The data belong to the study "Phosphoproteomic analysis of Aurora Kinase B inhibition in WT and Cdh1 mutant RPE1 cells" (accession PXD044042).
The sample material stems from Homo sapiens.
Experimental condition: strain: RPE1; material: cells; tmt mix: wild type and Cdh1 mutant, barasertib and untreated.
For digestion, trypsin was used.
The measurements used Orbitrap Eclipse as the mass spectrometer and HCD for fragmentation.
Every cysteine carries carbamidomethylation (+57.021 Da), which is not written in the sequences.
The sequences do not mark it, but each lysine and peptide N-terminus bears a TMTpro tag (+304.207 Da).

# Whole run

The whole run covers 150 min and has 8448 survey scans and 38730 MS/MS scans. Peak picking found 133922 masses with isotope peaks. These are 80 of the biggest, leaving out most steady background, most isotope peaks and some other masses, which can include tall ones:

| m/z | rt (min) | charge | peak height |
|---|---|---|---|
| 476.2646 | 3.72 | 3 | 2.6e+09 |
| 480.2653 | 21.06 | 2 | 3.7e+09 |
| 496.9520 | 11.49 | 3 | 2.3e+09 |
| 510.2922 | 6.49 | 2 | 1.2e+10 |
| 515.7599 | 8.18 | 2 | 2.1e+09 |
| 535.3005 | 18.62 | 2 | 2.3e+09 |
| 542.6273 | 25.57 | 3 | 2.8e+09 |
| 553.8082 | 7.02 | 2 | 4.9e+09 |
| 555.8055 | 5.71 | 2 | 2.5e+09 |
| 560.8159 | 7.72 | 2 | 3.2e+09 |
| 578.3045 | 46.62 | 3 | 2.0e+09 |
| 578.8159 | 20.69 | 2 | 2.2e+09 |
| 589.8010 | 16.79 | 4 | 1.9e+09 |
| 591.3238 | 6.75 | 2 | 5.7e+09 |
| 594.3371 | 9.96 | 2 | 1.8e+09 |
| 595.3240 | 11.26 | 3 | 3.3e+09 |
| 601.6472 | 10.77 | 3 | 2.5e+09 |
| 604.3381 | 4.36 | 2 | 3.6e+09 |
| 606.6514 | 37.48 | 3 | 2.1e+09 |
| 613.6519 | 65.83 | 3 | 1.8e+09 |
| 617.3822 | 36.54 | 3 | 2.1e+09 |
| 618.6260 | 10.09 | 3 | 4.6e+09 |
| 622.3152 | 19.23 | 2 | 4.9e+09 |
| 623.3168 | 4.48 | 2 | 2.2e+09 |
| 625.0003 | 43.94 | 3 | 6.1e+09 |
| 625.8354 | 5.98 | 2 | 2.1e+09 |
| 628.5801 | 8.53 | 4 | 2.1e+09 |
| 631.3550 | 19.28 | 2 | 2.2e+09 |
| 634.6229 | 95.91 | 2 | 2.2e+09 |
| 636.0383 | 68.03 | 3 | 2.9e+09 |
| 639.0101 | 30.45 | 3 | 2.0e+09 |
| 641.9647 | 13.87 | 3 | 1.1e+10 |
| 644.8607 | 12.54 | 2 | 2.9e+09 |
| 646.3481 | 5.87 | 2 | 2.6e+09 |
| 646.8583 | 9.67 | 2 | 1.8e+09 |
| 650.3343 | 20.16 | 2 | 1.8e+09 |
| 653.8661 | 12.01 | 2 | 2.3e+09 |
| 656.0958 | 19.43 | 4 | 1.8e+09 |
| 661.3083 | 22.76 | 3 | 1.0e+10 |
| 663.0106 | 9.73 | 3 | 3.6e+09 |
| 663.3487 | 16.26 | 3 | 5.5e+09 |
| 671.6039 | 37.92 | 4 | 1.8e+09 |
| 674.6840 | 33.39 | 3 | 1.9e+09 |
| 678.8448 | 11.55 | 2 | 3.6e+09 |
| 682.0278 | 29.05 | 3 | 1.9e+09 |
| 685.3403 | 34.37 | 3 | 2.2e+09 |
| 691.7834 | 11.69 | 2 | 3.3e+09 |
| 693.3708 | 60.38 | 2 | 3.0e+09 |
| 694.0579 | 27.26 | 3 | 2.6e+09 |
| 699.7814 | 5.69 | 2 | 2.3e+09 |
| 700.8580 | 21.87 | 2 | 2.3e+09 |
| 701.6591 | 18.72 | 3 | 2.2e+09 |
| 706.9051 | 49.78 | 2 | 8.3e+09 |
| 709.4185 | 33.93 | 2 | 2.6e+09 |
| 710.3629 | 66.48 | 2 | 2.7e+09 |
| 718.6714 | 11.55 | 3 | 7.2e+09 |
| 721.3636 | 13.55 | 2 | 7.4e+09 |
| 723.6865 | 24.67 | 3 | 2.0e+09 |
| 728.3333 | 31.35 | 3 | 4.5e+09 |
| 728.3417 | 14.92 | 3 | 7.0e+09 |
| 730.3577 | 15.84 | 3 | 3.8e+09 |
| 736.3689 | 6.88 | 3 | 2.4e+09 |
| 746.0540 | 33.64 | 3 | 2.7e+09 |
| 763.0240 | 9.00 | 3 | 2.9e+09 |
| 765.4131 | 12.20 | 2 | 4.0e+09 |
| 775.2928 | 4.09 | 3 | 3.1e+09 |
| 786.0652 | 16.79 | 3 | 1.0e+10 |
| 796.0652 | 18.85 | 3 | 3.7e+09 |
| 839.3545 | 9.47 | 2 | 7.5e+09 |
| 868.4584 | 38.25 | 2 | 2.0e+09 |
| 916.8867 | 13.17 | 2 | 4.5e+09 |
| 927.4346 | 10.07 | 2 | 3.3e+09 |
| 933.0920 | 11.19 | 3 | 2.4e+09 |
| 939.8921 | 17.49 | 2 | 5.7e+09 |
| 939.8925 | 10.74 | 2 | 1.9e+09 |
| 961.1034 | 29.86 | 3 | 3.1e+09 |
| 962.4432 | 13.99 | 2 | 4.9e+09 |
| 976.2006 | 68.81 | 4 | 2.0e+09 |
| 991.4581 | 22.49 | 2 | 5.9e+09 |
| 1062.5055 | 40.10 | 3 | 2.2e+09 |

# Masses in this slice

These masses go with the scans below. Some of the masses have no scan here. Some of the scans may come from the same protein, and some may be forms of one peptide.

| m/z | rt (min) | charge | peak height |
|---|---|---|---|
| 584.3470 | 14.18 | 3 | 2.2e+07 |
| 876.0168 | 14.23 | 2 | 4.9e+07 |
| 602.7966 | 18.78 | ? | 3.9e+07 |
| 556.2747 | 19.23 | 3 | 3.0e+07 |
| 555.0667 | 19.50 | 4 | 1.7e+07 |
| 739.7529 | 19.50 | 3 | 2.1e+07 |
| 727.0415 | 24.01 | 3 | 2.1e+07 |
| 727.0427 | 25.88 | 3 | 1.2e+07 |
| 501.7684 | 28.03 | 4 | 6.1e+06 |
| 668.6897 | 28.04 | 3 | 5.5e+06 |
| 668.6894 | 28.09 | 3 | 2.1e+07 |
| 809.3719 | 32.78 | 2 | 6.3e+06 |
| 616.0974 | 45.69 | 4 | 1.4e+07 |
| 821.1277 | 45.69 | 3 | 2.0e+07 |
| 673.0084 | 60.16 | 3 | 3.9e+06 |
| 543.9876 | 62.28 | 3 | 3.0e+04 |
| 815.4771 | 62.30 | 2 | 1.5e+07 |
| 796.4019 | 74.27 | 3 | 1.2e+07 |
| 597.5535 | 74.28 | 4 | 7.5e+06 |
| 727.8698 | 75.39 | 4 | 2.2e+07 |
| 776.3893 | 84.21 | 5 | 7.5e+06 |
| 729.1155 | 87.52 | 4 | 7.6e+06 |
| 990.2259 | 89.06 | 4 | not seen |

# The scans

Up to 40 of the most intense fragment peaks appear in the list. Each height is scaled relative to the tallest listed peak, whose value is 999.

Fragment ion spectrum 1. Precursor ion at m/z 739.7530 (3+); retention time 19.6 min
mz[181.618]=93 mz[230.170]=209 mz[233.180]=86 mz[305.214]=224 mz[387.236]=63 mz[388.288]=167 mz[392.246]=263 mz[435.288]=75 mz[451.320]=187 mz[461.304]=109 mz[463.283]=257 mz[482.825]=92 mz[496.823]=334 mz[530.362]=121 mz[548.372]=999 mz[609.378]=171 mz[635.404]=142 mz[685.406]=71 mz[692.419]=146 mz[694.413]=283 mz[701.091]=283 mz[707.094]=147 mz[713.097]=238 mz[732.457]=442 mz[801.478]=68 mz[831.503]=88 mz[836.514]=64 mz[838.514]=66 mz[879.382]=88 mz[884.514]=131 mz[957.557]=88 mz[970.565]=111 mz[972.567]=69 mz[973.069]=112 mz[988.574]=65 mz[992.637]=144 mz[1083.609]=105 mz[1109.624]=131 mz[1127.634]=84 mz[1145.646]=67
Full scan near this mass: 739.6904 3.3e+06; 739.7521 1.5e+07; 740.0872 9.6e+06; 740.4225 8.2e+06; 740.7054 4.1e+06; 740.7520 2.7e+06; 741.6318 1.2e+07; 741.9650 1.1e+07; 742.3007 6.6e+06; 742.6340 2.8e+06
Possible identities:
1. SAPKPQTS[+79.9663]PSPK (confidence 95%)
Source protein: Adenylyl cyclase-associated protein 1 (CAP1, Q01518)
Fragment annotation: {"y2": 548.372, "y4": 732.457, "b4++": 496.823, "b8-H3PO4++": 694.413, "b1": 392.246, "b2": 463.283, "whole tag": 305.214, "y1": 451.320, "b6++": 609.378, "parent-H3PO4+++": 707.094, "b4": 992.637, "y3": 635.404, "y2-H2O": 530.362, "y8-H3PO4": 1127.634, "a2": 435.288, "y5-H3PO4": 801.478}

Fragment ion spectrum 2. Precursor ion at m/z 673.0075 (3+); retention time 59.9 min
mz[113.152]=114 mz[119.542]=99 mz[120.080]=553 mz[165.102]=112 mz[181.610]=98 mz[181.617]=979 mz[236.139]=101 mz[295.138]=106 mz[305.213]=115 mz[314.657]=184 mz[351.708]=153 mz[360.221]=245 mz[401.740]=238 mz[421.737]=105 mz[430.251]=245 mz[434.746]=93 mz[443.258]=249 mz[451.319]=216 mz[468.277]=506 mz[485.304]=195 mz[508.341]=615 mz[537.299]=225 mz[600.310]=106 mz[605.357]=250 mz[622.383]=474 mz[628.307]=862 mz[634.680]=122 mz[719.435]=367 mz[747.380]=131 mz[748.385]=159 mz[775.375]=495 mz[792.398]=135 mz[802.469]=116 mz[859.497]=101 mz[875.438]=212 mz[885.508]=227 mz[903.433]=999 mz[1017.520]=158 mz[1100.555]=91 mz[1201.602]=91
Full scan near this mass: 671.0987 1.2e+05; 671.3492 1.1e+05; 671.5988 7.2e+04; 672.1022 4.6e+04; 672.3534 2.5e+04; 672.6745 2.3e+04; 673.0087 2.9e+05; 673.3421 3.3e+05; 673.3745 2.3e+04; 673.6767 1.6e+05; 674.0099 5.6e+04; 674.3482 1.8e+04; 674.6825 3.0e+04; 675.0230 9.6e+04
Possible identities:
1. YCFQITT[+79.9663]PNGK (confidence 95%)
Source protein: DCC-interacting protein 13-beta (APPL2, Q8NEU8)
Fragment annotation: {"b4": 903.433, "b2": 628.307, "y2": 508.341, "imm. F": 120.080, "b1": 468.277, "b3": 775.375, "y3": 622.383, "y4": 719.435, "y3-NH3": 605.357, "y4++": 360.221, "y5-H3PO4++": 401.740, "y1": 451.319, "a4": 875.438, "y4-NH3++": 351.708, "a3": 747.380, "y5-H3PO4": 802.469, "whole tag": 305.213, "a2": 600.310}

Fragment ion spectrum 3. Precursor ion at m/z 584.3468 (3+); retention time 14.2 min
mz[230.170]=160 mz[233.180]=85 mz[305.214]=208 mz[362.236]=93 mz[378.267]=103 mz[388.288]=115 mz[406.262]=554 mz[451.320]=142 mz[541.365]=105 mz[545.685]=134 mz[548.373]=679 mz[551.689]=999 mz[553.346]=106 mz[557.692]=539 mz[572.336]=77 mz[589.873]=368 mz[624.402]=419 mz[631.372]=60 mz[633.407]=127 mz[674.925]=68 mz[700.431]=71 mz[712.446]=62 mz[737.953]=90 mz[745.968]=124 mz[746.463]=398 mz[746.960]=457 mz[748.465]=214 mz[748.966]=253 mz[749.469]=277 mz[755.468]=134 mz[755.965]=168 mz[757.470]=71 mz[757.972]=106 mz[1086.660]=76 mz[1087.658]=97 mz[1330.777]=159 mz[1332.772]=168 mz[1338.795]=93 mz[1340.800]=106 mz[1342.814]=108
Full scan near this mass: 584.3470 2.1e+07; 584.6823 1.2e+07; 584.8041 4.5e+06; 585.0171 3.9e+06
Possible identities:
1. TPS[+79.9663]TKPK (confidence 98%)
Source protein: Cytospin-B (SPECC1, Q5M775)
Fragment annotation: {"parent-H3PO4+++": 551.689, "y2": 548.373, "b1": 406.262, "y6-H3PO4++": 624.402, "whole tag": 305.214, "y1": 451.320, "b5-H3PO4++": 553.346, "y4++": 541.365, "a1": 378.267, "b3-H3PO4": 572.336}

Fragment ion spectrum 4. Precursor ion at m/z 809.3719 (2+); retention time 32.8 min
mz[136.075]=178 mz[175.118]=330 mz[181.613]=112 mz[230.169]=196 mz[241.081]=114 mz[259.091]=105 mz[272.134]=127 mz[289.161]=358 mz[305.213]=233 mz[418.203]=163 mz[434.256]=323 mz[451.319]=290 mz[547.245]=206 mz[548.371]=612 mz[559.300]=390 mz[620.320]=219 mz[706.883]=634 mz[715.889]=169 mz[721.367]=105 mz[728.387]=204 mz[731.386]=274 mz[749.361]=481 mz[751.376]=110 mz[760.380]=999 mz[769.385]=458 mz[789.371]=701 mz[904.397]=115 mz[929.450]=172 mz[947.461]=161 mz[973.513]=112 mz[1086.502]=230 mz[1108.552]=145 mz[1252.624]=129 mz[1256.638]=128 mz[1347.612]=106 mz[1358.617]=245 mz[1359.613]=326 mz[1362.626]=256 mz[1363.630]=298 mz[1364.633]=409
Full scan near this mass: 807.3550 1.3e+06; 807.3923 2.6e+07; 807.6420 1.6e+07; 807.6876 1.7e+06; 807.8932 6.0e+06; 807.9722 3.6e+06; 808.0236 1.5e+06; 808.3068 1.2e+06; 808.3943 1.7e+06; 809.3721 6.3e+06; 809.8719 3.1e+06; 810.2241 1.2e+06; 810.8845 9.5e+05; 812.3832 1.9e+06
Possible identities:
1. ELS[+79.9663]DLEEENR (confidence 99%)
Source protein: Cytospin-B (SPECC1, Q5M775)
Fragment annotation: {"parent-H3PO4++": 760.380, "y6": 789.371, "y2": 289.161, "y1": 175.118, "b1": 434.256, "b4-H3PO4": 731.386, "whole tag": 305.213, "y9-H3PO4": 1086.502, "y4": 547.245, "y3": 418.203, "y2-NH3": 272.134, "y7": 904.397, "b6-H3PO4": 973.513}

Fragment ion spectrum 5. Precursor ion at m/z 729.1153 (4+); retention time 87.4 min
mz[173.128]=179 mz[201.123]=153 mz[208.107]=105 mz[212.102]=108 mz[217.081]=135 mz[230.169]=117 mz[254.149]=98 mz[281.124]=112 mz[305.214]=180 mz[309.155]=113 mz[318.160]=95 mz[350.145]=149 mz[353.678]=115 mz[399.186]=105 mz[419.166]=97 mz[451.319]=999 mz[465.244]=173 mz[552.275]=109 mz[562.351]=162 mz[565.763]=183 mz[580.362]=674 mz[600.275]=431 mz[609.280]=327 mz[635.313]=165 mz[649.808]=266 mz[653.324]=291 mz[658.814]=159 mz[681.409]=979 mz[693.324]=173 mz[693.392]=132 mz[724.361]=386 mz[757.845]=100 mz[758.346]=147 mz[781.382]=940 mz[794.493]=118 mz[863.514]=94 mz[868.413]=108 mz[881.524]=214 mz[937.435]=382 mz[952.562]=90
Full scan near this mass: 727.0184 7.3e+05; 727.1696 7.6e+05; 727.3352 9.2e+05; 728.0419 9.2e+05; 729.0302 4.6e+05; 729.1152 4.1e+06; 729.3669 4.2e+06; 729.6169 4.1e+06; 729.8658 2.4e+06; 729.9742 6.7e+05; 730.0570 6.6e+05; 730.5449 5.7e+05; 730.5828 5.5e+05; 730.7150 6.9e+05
Possible identities:
1. CSTAGSS[+79.9663]PNSVSELSLASLTEK (confidence 80%)
2. CSTAGSSPNS[+79.9663]VSELSLASLTEK (confidence 5%)
The fragments leave the site open.
Source protein: Cytospin-B (SPECC1, Q5M775)
Fragment annotation, assuming the first: {"y1": 451.319, "y3": 681.409, "b5": 781.382, "y2": 580.362, "b4": 724.361, "b7-H3PO4": 937.435, "b3": 653.324, "y5": 881.524, "whole tag": 305.214, "internal LS-CO": 173.128, "b1": 465.244, "b3-H2O": 635.313, "y2-H2O": 562.351, "internal LS": 201.123, "internal SE": 217.081, "y4": 794.493, "b2": 552.275, "internal PN": 212.102, "b6": 868.413, "y5-H2O": 863.514, "y6": 952.562}

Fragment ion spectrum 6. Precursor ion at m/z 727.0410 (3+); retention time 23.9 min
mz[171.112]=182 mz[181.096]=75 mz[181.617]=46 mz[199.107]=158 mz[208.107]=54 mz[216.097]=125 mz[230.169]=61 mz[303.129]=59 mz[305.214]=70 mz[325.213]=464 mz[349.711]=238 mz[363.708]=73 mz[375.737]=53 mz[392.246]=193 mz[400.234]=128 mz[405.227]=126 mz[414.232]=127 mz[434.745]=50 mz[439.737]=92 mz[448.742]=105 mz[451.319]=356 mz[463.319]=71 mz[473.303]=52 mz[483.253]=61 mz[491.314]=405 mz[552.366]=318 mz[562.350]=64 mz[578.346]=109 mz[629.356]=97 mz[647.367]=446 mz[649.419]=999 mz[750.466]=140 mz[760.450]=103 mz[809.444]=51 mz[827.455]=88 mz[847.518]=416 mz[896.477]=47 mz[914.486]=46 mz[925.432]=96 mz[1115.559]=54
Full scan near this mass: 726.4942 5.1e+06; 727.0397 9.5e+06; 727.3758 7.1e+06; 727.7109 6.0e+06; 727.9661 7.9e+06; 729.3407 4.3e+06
Possible identities:
1. SVSS[+79.9663]PTSSNTPTPTK (confidence 95%)
Source protein: Cytospin-B (SPECC1, Q5M775)
Fragment annotation: {"y3": 649.419, "y3++": 325.213, "b4-H3PO4": 647.367, "y5": 847.518, "b2": 491.314, "y1": 451.319, "y2": 552.366, "b1": 392.246, "internal PT-CO": 171.112, "internal PT": 199.107, "y4": 750.466, "internal NT": 216.097, "b3": 578.346, "b6-H2O": 925.432, "internal PT-H2O": 181.096, "a2": 463.319, "whole tag": 305.214, "internal SNT": 303.129, "y4++": 375.737, "b2-H2O": 473.303}

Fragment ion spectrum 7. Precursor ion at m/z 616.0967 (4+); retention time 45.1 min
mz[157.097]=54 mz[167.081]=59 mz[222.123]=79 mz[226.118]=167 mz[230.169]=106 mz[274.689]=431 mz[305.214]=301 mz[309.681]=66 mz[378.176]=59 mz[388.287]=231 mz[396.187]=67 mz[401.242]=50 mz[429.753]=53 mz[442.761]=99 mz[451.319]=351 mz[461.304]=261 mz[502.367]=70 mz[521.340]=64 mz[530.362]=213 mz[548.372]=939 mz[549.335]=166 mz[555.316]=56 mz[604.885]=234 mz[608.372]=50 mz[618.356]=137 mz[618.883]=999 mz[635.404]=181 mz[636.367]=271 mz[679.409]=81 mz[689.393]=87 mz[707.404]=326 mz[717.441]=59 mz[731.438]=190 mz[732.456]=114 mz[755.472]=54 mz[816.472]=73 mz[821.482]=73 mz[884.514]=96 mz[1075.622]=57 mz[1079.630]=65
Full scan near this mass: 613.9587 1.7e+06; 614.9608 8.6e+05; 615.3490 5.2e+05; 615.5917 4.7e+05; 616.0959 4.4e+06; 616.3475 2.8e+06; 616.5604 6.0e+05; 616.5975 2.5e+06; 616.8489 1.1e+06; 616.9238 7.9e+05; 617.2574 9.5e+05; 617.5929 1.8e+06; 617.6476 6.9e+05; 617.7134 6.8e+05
Against scan 1, the neutral mass is about 244.12 Da heavier. Recurring here: scan 1's y1, y2, y3 and y4. Moved by the same mass, divided by the ion's charge: scan 1's b1 to 636.367 (b3 here), b2 to 707.404 (b4 here), b4++ to 618.883 (b6++ here), b6++ to 731.438 (b8++ here).
Possible identities:
1. PFSAPKPQTS[+79.9663]PSPK (confidence 95%)
Source protein: Adenylyl cyclase-associated protein 1 (CAP1, Q01518)
Fragment annotation: {"b6++": 618.883, "y2": 548.372, "y2++": 274.689, "y1": 451.319, "b4": 707.404, "whole tag": 305.214, "b3": 636.367, "y2-H2O": 530.362, "b8++": 731.438, "y3": 635.404, "internal PQ": 226.118, "b2": 549.335, "b3-H2O": 618.356, "y4": 732.456, "b4-H2O": 689.393, "a4": 679.409, "b10-H3PO4++": 816.472, "a2": 521.340, "internal PKPQ": 755.472, "a3": 608.372, "y5-H3PO4++": 401.242}

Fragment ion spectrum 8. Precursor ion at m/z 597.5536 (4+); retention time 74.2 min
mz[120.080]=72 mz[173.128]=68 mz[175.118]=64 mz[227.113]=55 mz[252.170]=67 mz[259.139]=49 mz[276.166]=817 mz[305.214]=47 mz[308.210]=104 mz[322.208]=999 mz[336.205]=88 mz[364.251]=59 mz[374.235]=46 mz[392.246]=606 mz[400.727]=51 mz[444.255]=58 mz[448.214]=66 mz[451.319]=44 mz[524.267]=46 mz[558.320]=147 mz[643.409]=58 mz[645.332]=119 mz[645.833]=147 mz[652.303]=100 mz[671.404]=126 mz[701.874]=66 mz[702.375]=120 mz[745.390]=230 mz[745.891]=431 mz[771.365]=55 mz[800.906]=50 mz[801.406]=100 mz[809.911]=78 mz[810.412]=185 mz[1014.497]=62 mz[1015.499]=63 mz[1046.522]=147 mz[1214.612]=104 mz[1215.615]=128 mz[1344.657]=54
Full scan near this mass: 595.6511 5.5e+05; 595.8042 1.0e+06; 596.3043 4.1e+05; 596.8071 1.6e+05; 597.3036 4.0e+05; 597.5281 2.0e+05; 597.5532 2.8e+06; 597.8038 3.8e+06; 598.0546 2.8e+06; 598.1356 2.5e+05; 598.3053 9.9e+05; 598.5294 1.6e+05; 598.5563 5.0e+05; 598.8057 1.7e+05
Possible identities:
1. SPS[+79.9663]LESLSRPPSLGFGDTR (confidence 90%)
2. S[+79.9663]PSLESLSRPPSLGFGDTR (confidence 5%)
The fragments leave the site open.
Source protein: Cytospin-B (SPECC1, Q5M775)
Fragment annotation, assuming the first: {"y2": 276.166, "b1": 392.246, "y14++": 745.390, "y10": 1046.522, "y12++ isotope": 645.833, "b3-H3PO4": 558.320, "b4-H3PO4": 671.404, "y12++": 645.332, "y6": 652.303, "y15++": 809.911, "imm. F": 120.080, "y4": 448.214, "y13++": 701.874, "y1": 175.118, "a1": 364.251, "internal SLSR": 444.255, "y15-H2O++": 800.906, "y2-NH3": 259.139, "whole tag": 305.214}

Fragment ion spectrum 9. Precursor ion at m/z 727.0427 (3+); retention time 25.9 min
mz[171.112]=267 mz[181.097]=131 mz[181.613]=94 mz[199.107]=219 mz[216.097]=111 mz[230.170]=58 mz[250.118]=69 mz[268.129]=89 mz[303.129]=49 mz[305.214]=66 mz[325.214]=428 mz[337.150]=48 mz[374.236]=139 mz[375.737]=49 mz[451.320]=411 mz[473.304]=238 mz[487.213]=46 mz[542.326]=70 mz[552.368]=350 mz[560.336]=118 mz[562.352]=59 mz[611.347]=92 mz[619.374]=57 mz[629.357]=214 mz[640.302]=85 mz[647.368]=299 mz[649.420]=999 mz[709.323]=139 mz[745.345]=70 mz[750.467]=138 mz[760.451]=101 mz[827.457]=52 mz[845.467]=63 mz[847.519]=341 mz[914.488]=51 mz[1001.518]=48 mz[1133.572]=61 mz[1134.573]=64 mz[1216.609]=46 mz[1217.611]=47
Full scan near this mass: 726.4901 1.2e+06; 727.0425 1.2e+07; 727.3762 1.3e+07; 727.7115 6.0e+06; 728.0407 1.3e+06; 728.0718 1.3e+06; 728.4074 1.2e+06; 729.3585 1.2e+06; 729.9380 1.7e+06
Same precursor as scan 6, but 2 min later. A modification may sit on another residue here, which would move the fragments between the two sites. The peaks in common include that scan's y1, y2, y3, y3++, y4, y4++ and y5.
Possible identities:
1. S[+79.9663]VSSPTSSNTPTPTK (confidence 95%)
Source protein: Cytospin-B (SPECC1, Q5M775)
Fragment annotation: {"y3": 649.420, "y3++": 325.214, "y1": 451.320, "y2": 552.368, "y5": 847.519, "b4-H3PO4": 647.368, "internal PT-CO": 171.112, "b2-H3PO4": 473.304, "internal PT": 199.107, "y4": 750.467, "internal PT-H2O": 181.097, "b3-H3PO4": 560.336, "internal NT": 216.097, "b3-H2O": 640.302, "b4": 745.345, "whole tag": 305.214, "b9-H3PO4 isotope": 1134.573, "b6-H3PO4": 845.467, "b9-H3PO4": 1133.572, "y4++": 375.737, "internal SNT": 303.129, "internal PTSSN": 487.213}

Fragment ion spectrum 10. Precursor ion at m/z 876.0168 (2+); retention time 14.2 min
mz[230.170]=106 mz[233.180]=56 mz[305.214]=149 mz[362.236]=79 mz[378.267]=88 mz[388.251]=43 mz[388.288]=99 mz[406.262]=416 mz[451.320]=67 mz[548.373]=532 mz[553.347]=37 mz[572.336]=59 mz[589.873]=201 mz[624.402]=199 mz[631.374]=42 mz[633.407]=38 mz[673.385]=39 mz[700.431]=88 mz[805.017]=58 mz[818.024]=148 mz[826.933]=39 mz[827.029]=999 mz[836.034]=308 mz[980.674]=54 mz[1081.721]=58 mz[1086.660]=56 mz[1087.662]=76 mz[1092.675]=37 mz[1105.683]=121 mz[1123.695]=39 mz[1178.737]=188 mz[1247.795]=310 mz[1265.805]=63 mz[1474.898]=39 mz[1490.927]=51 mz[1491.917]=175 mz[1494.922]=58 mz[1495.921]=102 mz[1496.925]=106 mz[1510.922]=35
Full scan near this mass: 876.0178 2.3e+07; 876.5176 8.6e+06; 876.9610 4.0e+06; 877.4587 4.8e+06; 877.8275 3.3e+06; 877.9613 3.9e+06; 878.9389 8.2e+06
Same neutral mass as scan 3, in a different charge state and at about the same time. Shared peaks include that scan's b1, y1 and y2.
Possible identities:
1. TPS[+79.9663]TKPK (confidence 90%)
2. T[+79.9663]PSTKPK (confidence 10%)
The fragments leave the site open.
Source protein: Cytospin-B (SPECC1, Q5M775)
Fragment annotation, assuming the first: {"parent-H3PO4++": 827.029, "y2": 548.373, "b1": 406.262, "y6-H3PO4": 1247.795, "y6-H3PO4++": 624.402, "whole tag": 305.214, "b5-H3PO4": 1105.683, "a1": 378.267, "y1": 451.320, "b3-H3PO4": 572.336, "y4": 1081.721, "y3": 980.674, "y6++": 673.385, "b5-H3PO4++": 553.347}

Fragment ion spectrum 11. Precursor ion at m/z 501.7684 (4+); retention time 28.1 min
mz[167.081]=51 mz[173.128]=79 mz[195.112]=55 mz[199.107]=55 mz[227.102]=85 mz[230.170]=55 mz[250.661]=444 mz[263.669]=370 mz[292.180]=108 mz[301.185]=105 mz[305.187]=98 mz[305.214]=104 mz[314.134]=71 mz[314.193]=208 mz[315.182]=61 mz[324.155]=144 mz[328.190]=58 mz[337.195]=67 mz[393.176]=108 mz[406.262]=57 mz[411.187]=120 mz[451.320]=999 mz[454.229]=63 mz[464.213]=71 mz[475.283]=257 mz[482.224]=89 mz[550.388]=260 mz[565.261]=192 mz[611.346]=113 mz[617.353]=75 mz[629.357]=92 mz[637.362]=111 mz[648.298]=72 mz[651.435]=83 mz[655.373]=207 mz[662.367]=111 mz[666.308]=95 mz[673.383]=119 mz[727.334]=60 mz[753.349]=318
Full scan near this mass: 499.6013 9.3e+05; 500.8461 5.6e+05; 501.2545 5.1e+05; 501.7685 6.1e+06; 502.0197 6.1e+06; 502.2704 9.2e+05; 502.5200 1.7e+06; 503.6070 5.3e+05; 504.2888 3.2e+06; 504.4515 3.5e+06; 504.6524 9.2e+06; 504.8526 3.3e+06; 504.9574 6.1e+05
Possible identities:
1. TS[+79.9663]PTPPESATTVK (confidence 95%)
Source protein: Cytospin-B (SPECC1, Q5M775)
Fragment annotation: {"y1": 451.320, "b4-H2O": 753.349, "y2": 550.388, "b2-H3PO4": 475.283, "internal PPE": 324.155, "internal PPES": 411.187, "b4-H3PO4": 673.383, "whole tag": 305.214, "internal PPESA": 482.224, "y3": 651.435, "y9++": 617.353, "internal PES": 314.134, "b1": 406.262}

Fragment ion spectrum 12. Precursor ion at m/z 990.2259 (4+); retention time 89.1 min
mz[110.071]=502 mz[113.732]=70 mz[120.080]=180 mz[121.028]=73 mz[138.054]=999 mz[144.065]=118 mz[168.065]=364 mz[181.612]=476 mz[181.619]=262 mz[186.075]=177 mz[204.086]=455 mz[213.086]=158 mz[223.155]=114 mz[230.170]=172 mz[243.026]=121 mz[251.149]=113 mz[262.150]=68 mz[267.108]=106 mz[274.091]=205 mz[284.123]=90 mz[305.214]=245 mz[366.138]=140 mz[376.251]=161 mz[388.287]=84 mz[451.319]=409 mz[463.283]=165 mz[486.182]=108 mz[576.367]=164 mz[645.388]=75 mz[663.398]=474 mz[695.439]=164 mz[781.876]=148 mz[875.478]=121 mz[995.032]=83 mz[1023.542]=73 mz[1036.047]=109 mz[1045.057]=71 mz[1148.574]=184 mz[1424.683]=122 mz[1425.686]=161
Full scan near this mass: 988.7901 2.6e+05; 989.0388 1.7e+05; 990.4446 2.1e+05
Possible identities:
1. ASLSPDASDFEHITAET[+79.9663]PSRPLSSTS[+79.9663]NPFK (confidence 10%)
2. ASLSPDASDFEHITAET[+79.9663]PSRPLS[+79.9663]STSNPFK (confidence 5%)
3. ASLSPDASDFEHITAETPSRPLS[+79.9663]STS[+79.9663]NPFK (confidence 5%)
4. ASLSPDASDFEHITAET[+79.9663]PSRPLSS[+79.9663]TSNPFK (confidence 5%)
5. other (confidence 75%)
The fragments leave the site open.
Source protein: Cytospin-B (SPECC1, Q5M775), if the peptide is right
Fragment annotation, assuming the first: {"imm. H": 110.071, "b4": 663.398, "y1": 451.319, "whole tag": 305.214, "b9": 1148.574, "imm. F": 120.080, "b2": 463.283, "y3": 695.439, "b3": 576.367, "b1": 376.251, "b11 isotope": 1425.686, "b11": 1424.683, "b6": 875.478, "internal PDASD": 486.182, "internal PDA": 284.123, "b4-H2O": 645.388}

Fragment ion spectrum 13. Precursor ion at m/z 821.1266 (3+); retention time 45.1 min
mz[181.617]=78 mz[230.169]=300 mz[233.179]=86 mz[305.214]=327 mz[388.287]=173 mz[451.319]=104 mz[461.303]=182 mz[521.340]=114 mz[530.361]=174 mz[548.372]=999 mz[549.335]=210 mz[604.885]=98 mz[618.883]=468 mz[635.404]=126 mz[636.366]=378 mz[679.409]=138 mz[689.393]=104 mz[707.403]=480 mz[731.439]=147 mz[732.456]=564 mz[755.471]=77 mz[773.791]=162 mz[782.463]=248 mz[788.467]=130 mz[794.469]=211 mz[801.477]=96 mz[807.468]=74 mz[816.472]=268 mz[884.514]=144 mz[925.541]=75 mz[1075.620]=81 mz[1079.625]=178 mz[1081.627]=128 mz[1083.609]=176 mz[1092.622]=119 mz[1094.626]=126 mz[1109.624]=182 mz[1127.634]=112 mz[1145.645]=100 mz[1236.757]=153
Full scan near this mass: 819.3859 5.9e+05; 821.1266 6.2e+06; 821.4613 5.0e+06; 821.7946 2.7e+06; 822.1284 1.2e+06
Same neutral mass as scan 7, at another charge and at about the same time. The peaks in common include that scan's b3, b4, b6++, b8++, y1, y2, y3 and y4.
Possible identities:
1. PFSAPKPQTS[+79.9663]PSPK (confidence 95%)
Source protein: Adenylyl cyclase-associated protein 1 (CAP1, Q01518)
Fragment annotation: {"y2": 548.372, "y4": 732.456, "b4": 707.403, "b6++": 618.883, "b3": 636.366, "whole tag": 305.214, "b10-H3PO4++": 816.472, "b2": 549.335, "y2-H2O": 530.361, "b6": 1236.757, "b8++": 731.439, "a4": 679.409, "parent-H3PO4+++": 788.467, "y3": 635.404, "a2": 521.340, "y8-H3PO4": 1127.634, "y1": 451.319, "b4-H2O": 689.393, "y5-H3PO4": 801.477, "internal PKPQ": 755.471}

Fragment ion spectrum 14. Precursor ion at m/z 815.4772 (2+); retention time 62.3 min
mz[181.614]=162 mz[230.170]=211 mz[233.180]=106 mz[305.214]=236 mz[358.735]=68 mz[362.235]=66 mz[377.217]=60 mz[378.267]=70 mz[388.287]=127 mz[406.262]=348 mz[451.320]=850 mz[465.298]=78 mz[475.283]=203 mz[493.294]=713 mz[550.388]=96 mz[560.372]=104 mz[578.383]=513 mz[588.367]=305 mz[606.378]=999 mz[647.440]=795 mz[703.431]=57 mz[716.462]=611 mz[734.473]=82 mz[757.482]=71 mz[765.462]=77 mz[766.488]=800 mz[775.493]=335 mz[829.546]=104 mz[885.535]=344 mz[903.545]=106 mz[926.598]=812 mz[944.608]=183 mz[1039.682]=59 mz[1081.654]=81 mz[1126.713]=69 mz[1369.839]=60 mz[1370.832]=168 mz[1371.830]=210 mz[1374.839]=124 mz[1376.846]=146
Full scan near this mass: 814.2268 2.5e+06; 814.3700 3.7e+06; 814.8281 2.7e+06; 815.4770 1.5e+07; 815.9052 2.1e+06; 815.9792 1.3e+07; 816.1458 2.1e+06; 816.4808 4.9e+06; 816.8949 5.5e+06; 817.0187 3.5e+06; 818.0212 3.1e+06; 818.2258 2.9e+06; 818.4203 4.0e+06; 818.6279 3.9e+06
Possible identities:
1. TSLPLS[+79.9663]PVK (confidence 99%)
Source protein: Ankyrin repeat and LEM domain-containing protein 2 (ANKLE2, Q86XL3)
Fragment annotation: {"b3": 606.378, "y1": 451.320, "y6-H3PO4": 926.598, "parent-H3PO4++": 766.488, "y3": 647.440, "b2": 493.294, "y4-H3PO4": 716.462, "a3": 578.383, "b1": 406.262, "b6-H3PO4": 885.535, "b3-H2O": 588.367, "whole tag": 305.214, "b2-H2O": 475.283, "y5-H3PO4": 829.546, "y2": 550.388, "b8-H3PO4": 1081.654, "a2": 465.298, "a1": 378.267, "y8-H3PO4": 1126.713, "y4-H3PO4++": 358.735, "y7-H3PO4": 1039.682, "b4": 703.431}

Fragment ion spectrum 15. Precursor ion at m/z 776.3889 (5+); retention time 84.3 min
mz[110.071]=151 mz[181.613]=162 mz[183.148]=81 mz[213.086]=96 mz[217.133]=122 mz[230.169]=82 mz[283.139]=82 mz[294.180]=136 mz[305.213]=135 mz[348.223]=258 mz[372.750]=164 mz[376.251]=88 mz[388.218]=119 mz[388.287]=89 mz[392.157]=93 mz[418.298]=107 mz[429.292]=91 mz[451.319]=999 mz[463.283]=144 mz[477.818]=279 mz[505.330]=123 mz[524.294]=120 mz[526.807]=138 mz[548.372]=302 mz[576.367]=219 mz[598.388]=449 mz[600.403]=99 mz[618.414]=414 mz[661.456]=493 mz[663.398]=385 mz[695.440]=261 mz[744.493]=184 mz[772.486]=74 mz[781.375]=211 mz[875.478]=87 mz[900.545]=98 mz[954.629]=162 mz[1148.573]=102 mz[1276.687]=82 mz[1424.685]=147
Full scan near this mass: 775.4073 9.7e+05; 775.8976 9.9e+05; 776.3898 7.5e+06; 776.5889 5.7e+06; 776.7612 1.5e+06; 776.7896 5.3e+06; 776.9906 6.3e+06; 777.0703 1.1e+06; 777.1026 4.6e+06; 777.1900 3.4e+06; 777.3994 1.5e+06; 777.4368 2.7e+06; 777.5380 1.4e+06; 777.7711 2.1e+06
Possible identities:
1. ASLSPDASDFEHITAET[+79.9663]PSRPLSSTSNPFK (confidence 20%)
2. ASLSPDASDFEHITAETPSRPLSSTS[+79.9663]NPFK (confidence 15%)
3. ASLSPDASDFEHITAETPSRPLS[+79.9663]STSNPFK (confidence 15%)
4. ASLSPDASDFEHITAETPSRPLSS[+79.9663]TSNPFK (confidence 15%)
5. other (confidence 35%)
The fragments leave the site open.
Source protein: Cytospin-B (SPECC1, Q5M775), if the peptide is right
Fragment annotation, assuming the first: {"y1": 451.319, "y2": 598.388, "b4": 663.398, "a3": 548.372, "y3": 695.440, "y3++": 348.223, "b3": 576.367, "b12++": 781.375, "imm. H": 110.071, "b11": 1424.685, "b2": 463.283, "whole tag": 305.213, "b9": 1148.573, "internal PD": 213.086, "b1": 376.251, "b6": 875.478}

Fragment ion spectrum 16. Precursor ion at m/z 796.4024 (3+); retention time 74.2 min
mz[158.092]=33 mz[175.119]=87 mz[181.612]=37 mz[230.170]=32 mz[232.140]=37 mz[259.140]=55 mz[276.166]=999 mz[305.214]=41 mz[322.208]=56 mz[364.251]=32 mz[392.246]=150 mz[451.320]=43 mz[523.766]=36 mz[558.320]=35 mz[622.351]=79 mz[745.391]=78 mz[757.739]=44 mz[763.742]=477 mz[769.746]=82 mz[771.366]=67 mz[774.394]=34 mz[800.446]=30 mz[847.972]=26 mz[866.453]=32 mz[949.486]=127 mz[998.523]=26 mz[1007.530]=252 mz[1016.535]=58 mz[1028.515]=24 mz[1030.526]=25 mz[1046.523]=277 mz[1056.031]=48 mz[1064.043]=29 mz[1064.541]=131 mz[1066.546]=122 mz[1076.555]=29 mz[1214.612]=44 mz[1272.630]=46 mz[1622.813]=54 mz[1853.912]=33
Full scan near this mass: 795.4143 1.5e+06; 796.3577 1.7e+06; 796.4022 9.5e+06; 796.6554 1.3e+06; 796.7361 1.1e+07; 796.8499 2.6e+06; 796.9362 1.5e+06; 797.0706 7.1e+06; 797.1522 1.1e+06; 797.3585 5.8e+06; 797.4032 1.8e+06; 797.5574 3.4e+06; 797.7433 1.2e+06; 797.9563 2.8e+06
Same neutral mass as scan 8, in a different charge state and at about the same time. The peaks in common include that scan's b1, y1, y2, y10 and y14++.
Possible identities:
1. SPS[+79.9663]LESLSRPPSLGFGDTR (confidence 95%)
Source protein: Cytospin-B (SPECC1, Q5M775)
Fragment annotation: {"y2": 276.166, "parent-H3PO4+++": 763.742, "y10": 1046.523, "b17-H3PO4++": 1007.530, "b1": 392.246, "y1": 175.119, "b9-H3PO4++": 622.351, "y14++": 745.391, "y2-NH3": 259.140, "b12": 1622.813, "y12-NH3": 1272.630, "whole tag": 305.214, "y10++": 523.766, "b3-H3PO4": 558.320, "y1-NH3": 158.092, "y16++": 866.453, "a1": 364.251, "b5-H3PO4": 800.446, "b14-H3PO4++": 847.972, "y10-H2O": 1028.515}

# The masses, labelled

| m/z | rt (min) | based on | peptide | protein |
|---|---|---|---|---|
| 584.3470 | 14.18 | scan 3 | TPS[+79.9663]TKPK | SPECC1 |
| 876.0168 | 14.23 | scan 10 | TPS[+79.9663]TKPK (site uncertain) | SPECC1 |
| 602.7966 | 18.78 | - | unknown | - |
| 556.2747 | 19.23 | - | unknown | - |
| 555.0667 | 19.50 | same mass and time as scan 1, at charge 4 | SAPKPQTS[+79.9663]PSPK | CAP1 |
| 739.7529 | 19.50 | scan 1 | SAPKPQTS[+79.9663]PSPK | CAP1 |
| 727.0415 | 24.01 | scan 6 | SVSS[+79.9663]PTSSNTPTPTK | SPECC1 |
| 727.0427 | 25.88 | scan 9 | S[+79.9663]VSSPTSSNTPTPTK | SPECC1 |
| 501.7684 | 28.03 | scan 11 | TS[+79.9663]PTPPESATTVK | SPECC1 |
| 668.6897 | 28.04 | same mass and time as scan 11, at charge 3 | TS[+79.9663]PTPPESATTVK | SPECC1 |
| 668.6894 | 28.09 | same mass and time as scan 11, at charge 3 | TS[+79.9663]PTPPESATTVK | SPECC1 |
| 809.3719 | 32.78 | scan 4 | ELS[+79.9663]DLEEENR | SPECC1 |
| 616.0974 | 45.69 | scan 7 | PFSAPKPQTS[+79.9663]PSPK | CAP1 |
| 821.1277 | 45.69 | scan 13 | PFSAPKPQTS[+79.9663]PSPK | CAP1 |
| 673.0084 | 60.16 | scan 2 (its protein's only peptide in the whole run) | YCFQITT[+79.9663]PNGK | APPL2 (rests on one peptide) |
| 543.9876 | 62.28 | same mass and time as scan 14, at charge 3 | TSLPLS[+79.9663]PVK | ANKLE2 |
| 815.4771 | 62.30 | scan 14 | TSLPLS[+79.9663]PVK | ANKLE2 |
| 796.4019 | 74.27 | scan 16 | SPS[+79.9663]LESLSRPPSLGFGDTR | SPECC1 |
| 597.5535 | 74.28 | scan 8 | SPS[+79.9663]LESLSRPPSLGFGDTR (site uncertain) | SPECC1 |
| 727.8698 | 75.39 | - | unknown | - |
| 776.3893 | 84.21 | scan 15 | ASLSPDASDFEHITAET[+79.9663]PSRPLSSTSNPFK (only a guess) | SPECC1, if the peptide is right |
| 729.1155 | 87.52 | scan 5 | CSTAGSS[+79.9663]PNSVSELSLASLTEK (site uncertain) | SPECC1 |
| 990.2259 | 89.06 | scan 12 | ASLSPDASDFEHITAET[+79.9663]PSRPLSSTS[+79.9663]NPFK (only a guess) | SPECC1, if the peptide is right |

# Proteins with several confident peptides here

- Scans 1, 7 and 13: 2 peptides of Adenylyl cyclase-associated protein 1 (CAP1, Q01518). These scans cover residues 299-312 of its 475 residues.
- Scans 3, 4, 5, 6, 8, 9, 10, 11 and 16: 6 peptides of Cytospin-B (SPECC1, Q5M775). These scans cover residues 131-145, 149-155, 239-248, 355-376, 809-821 and 912-930 of its 1068 residues. Scans 12 and 15 may belong here too.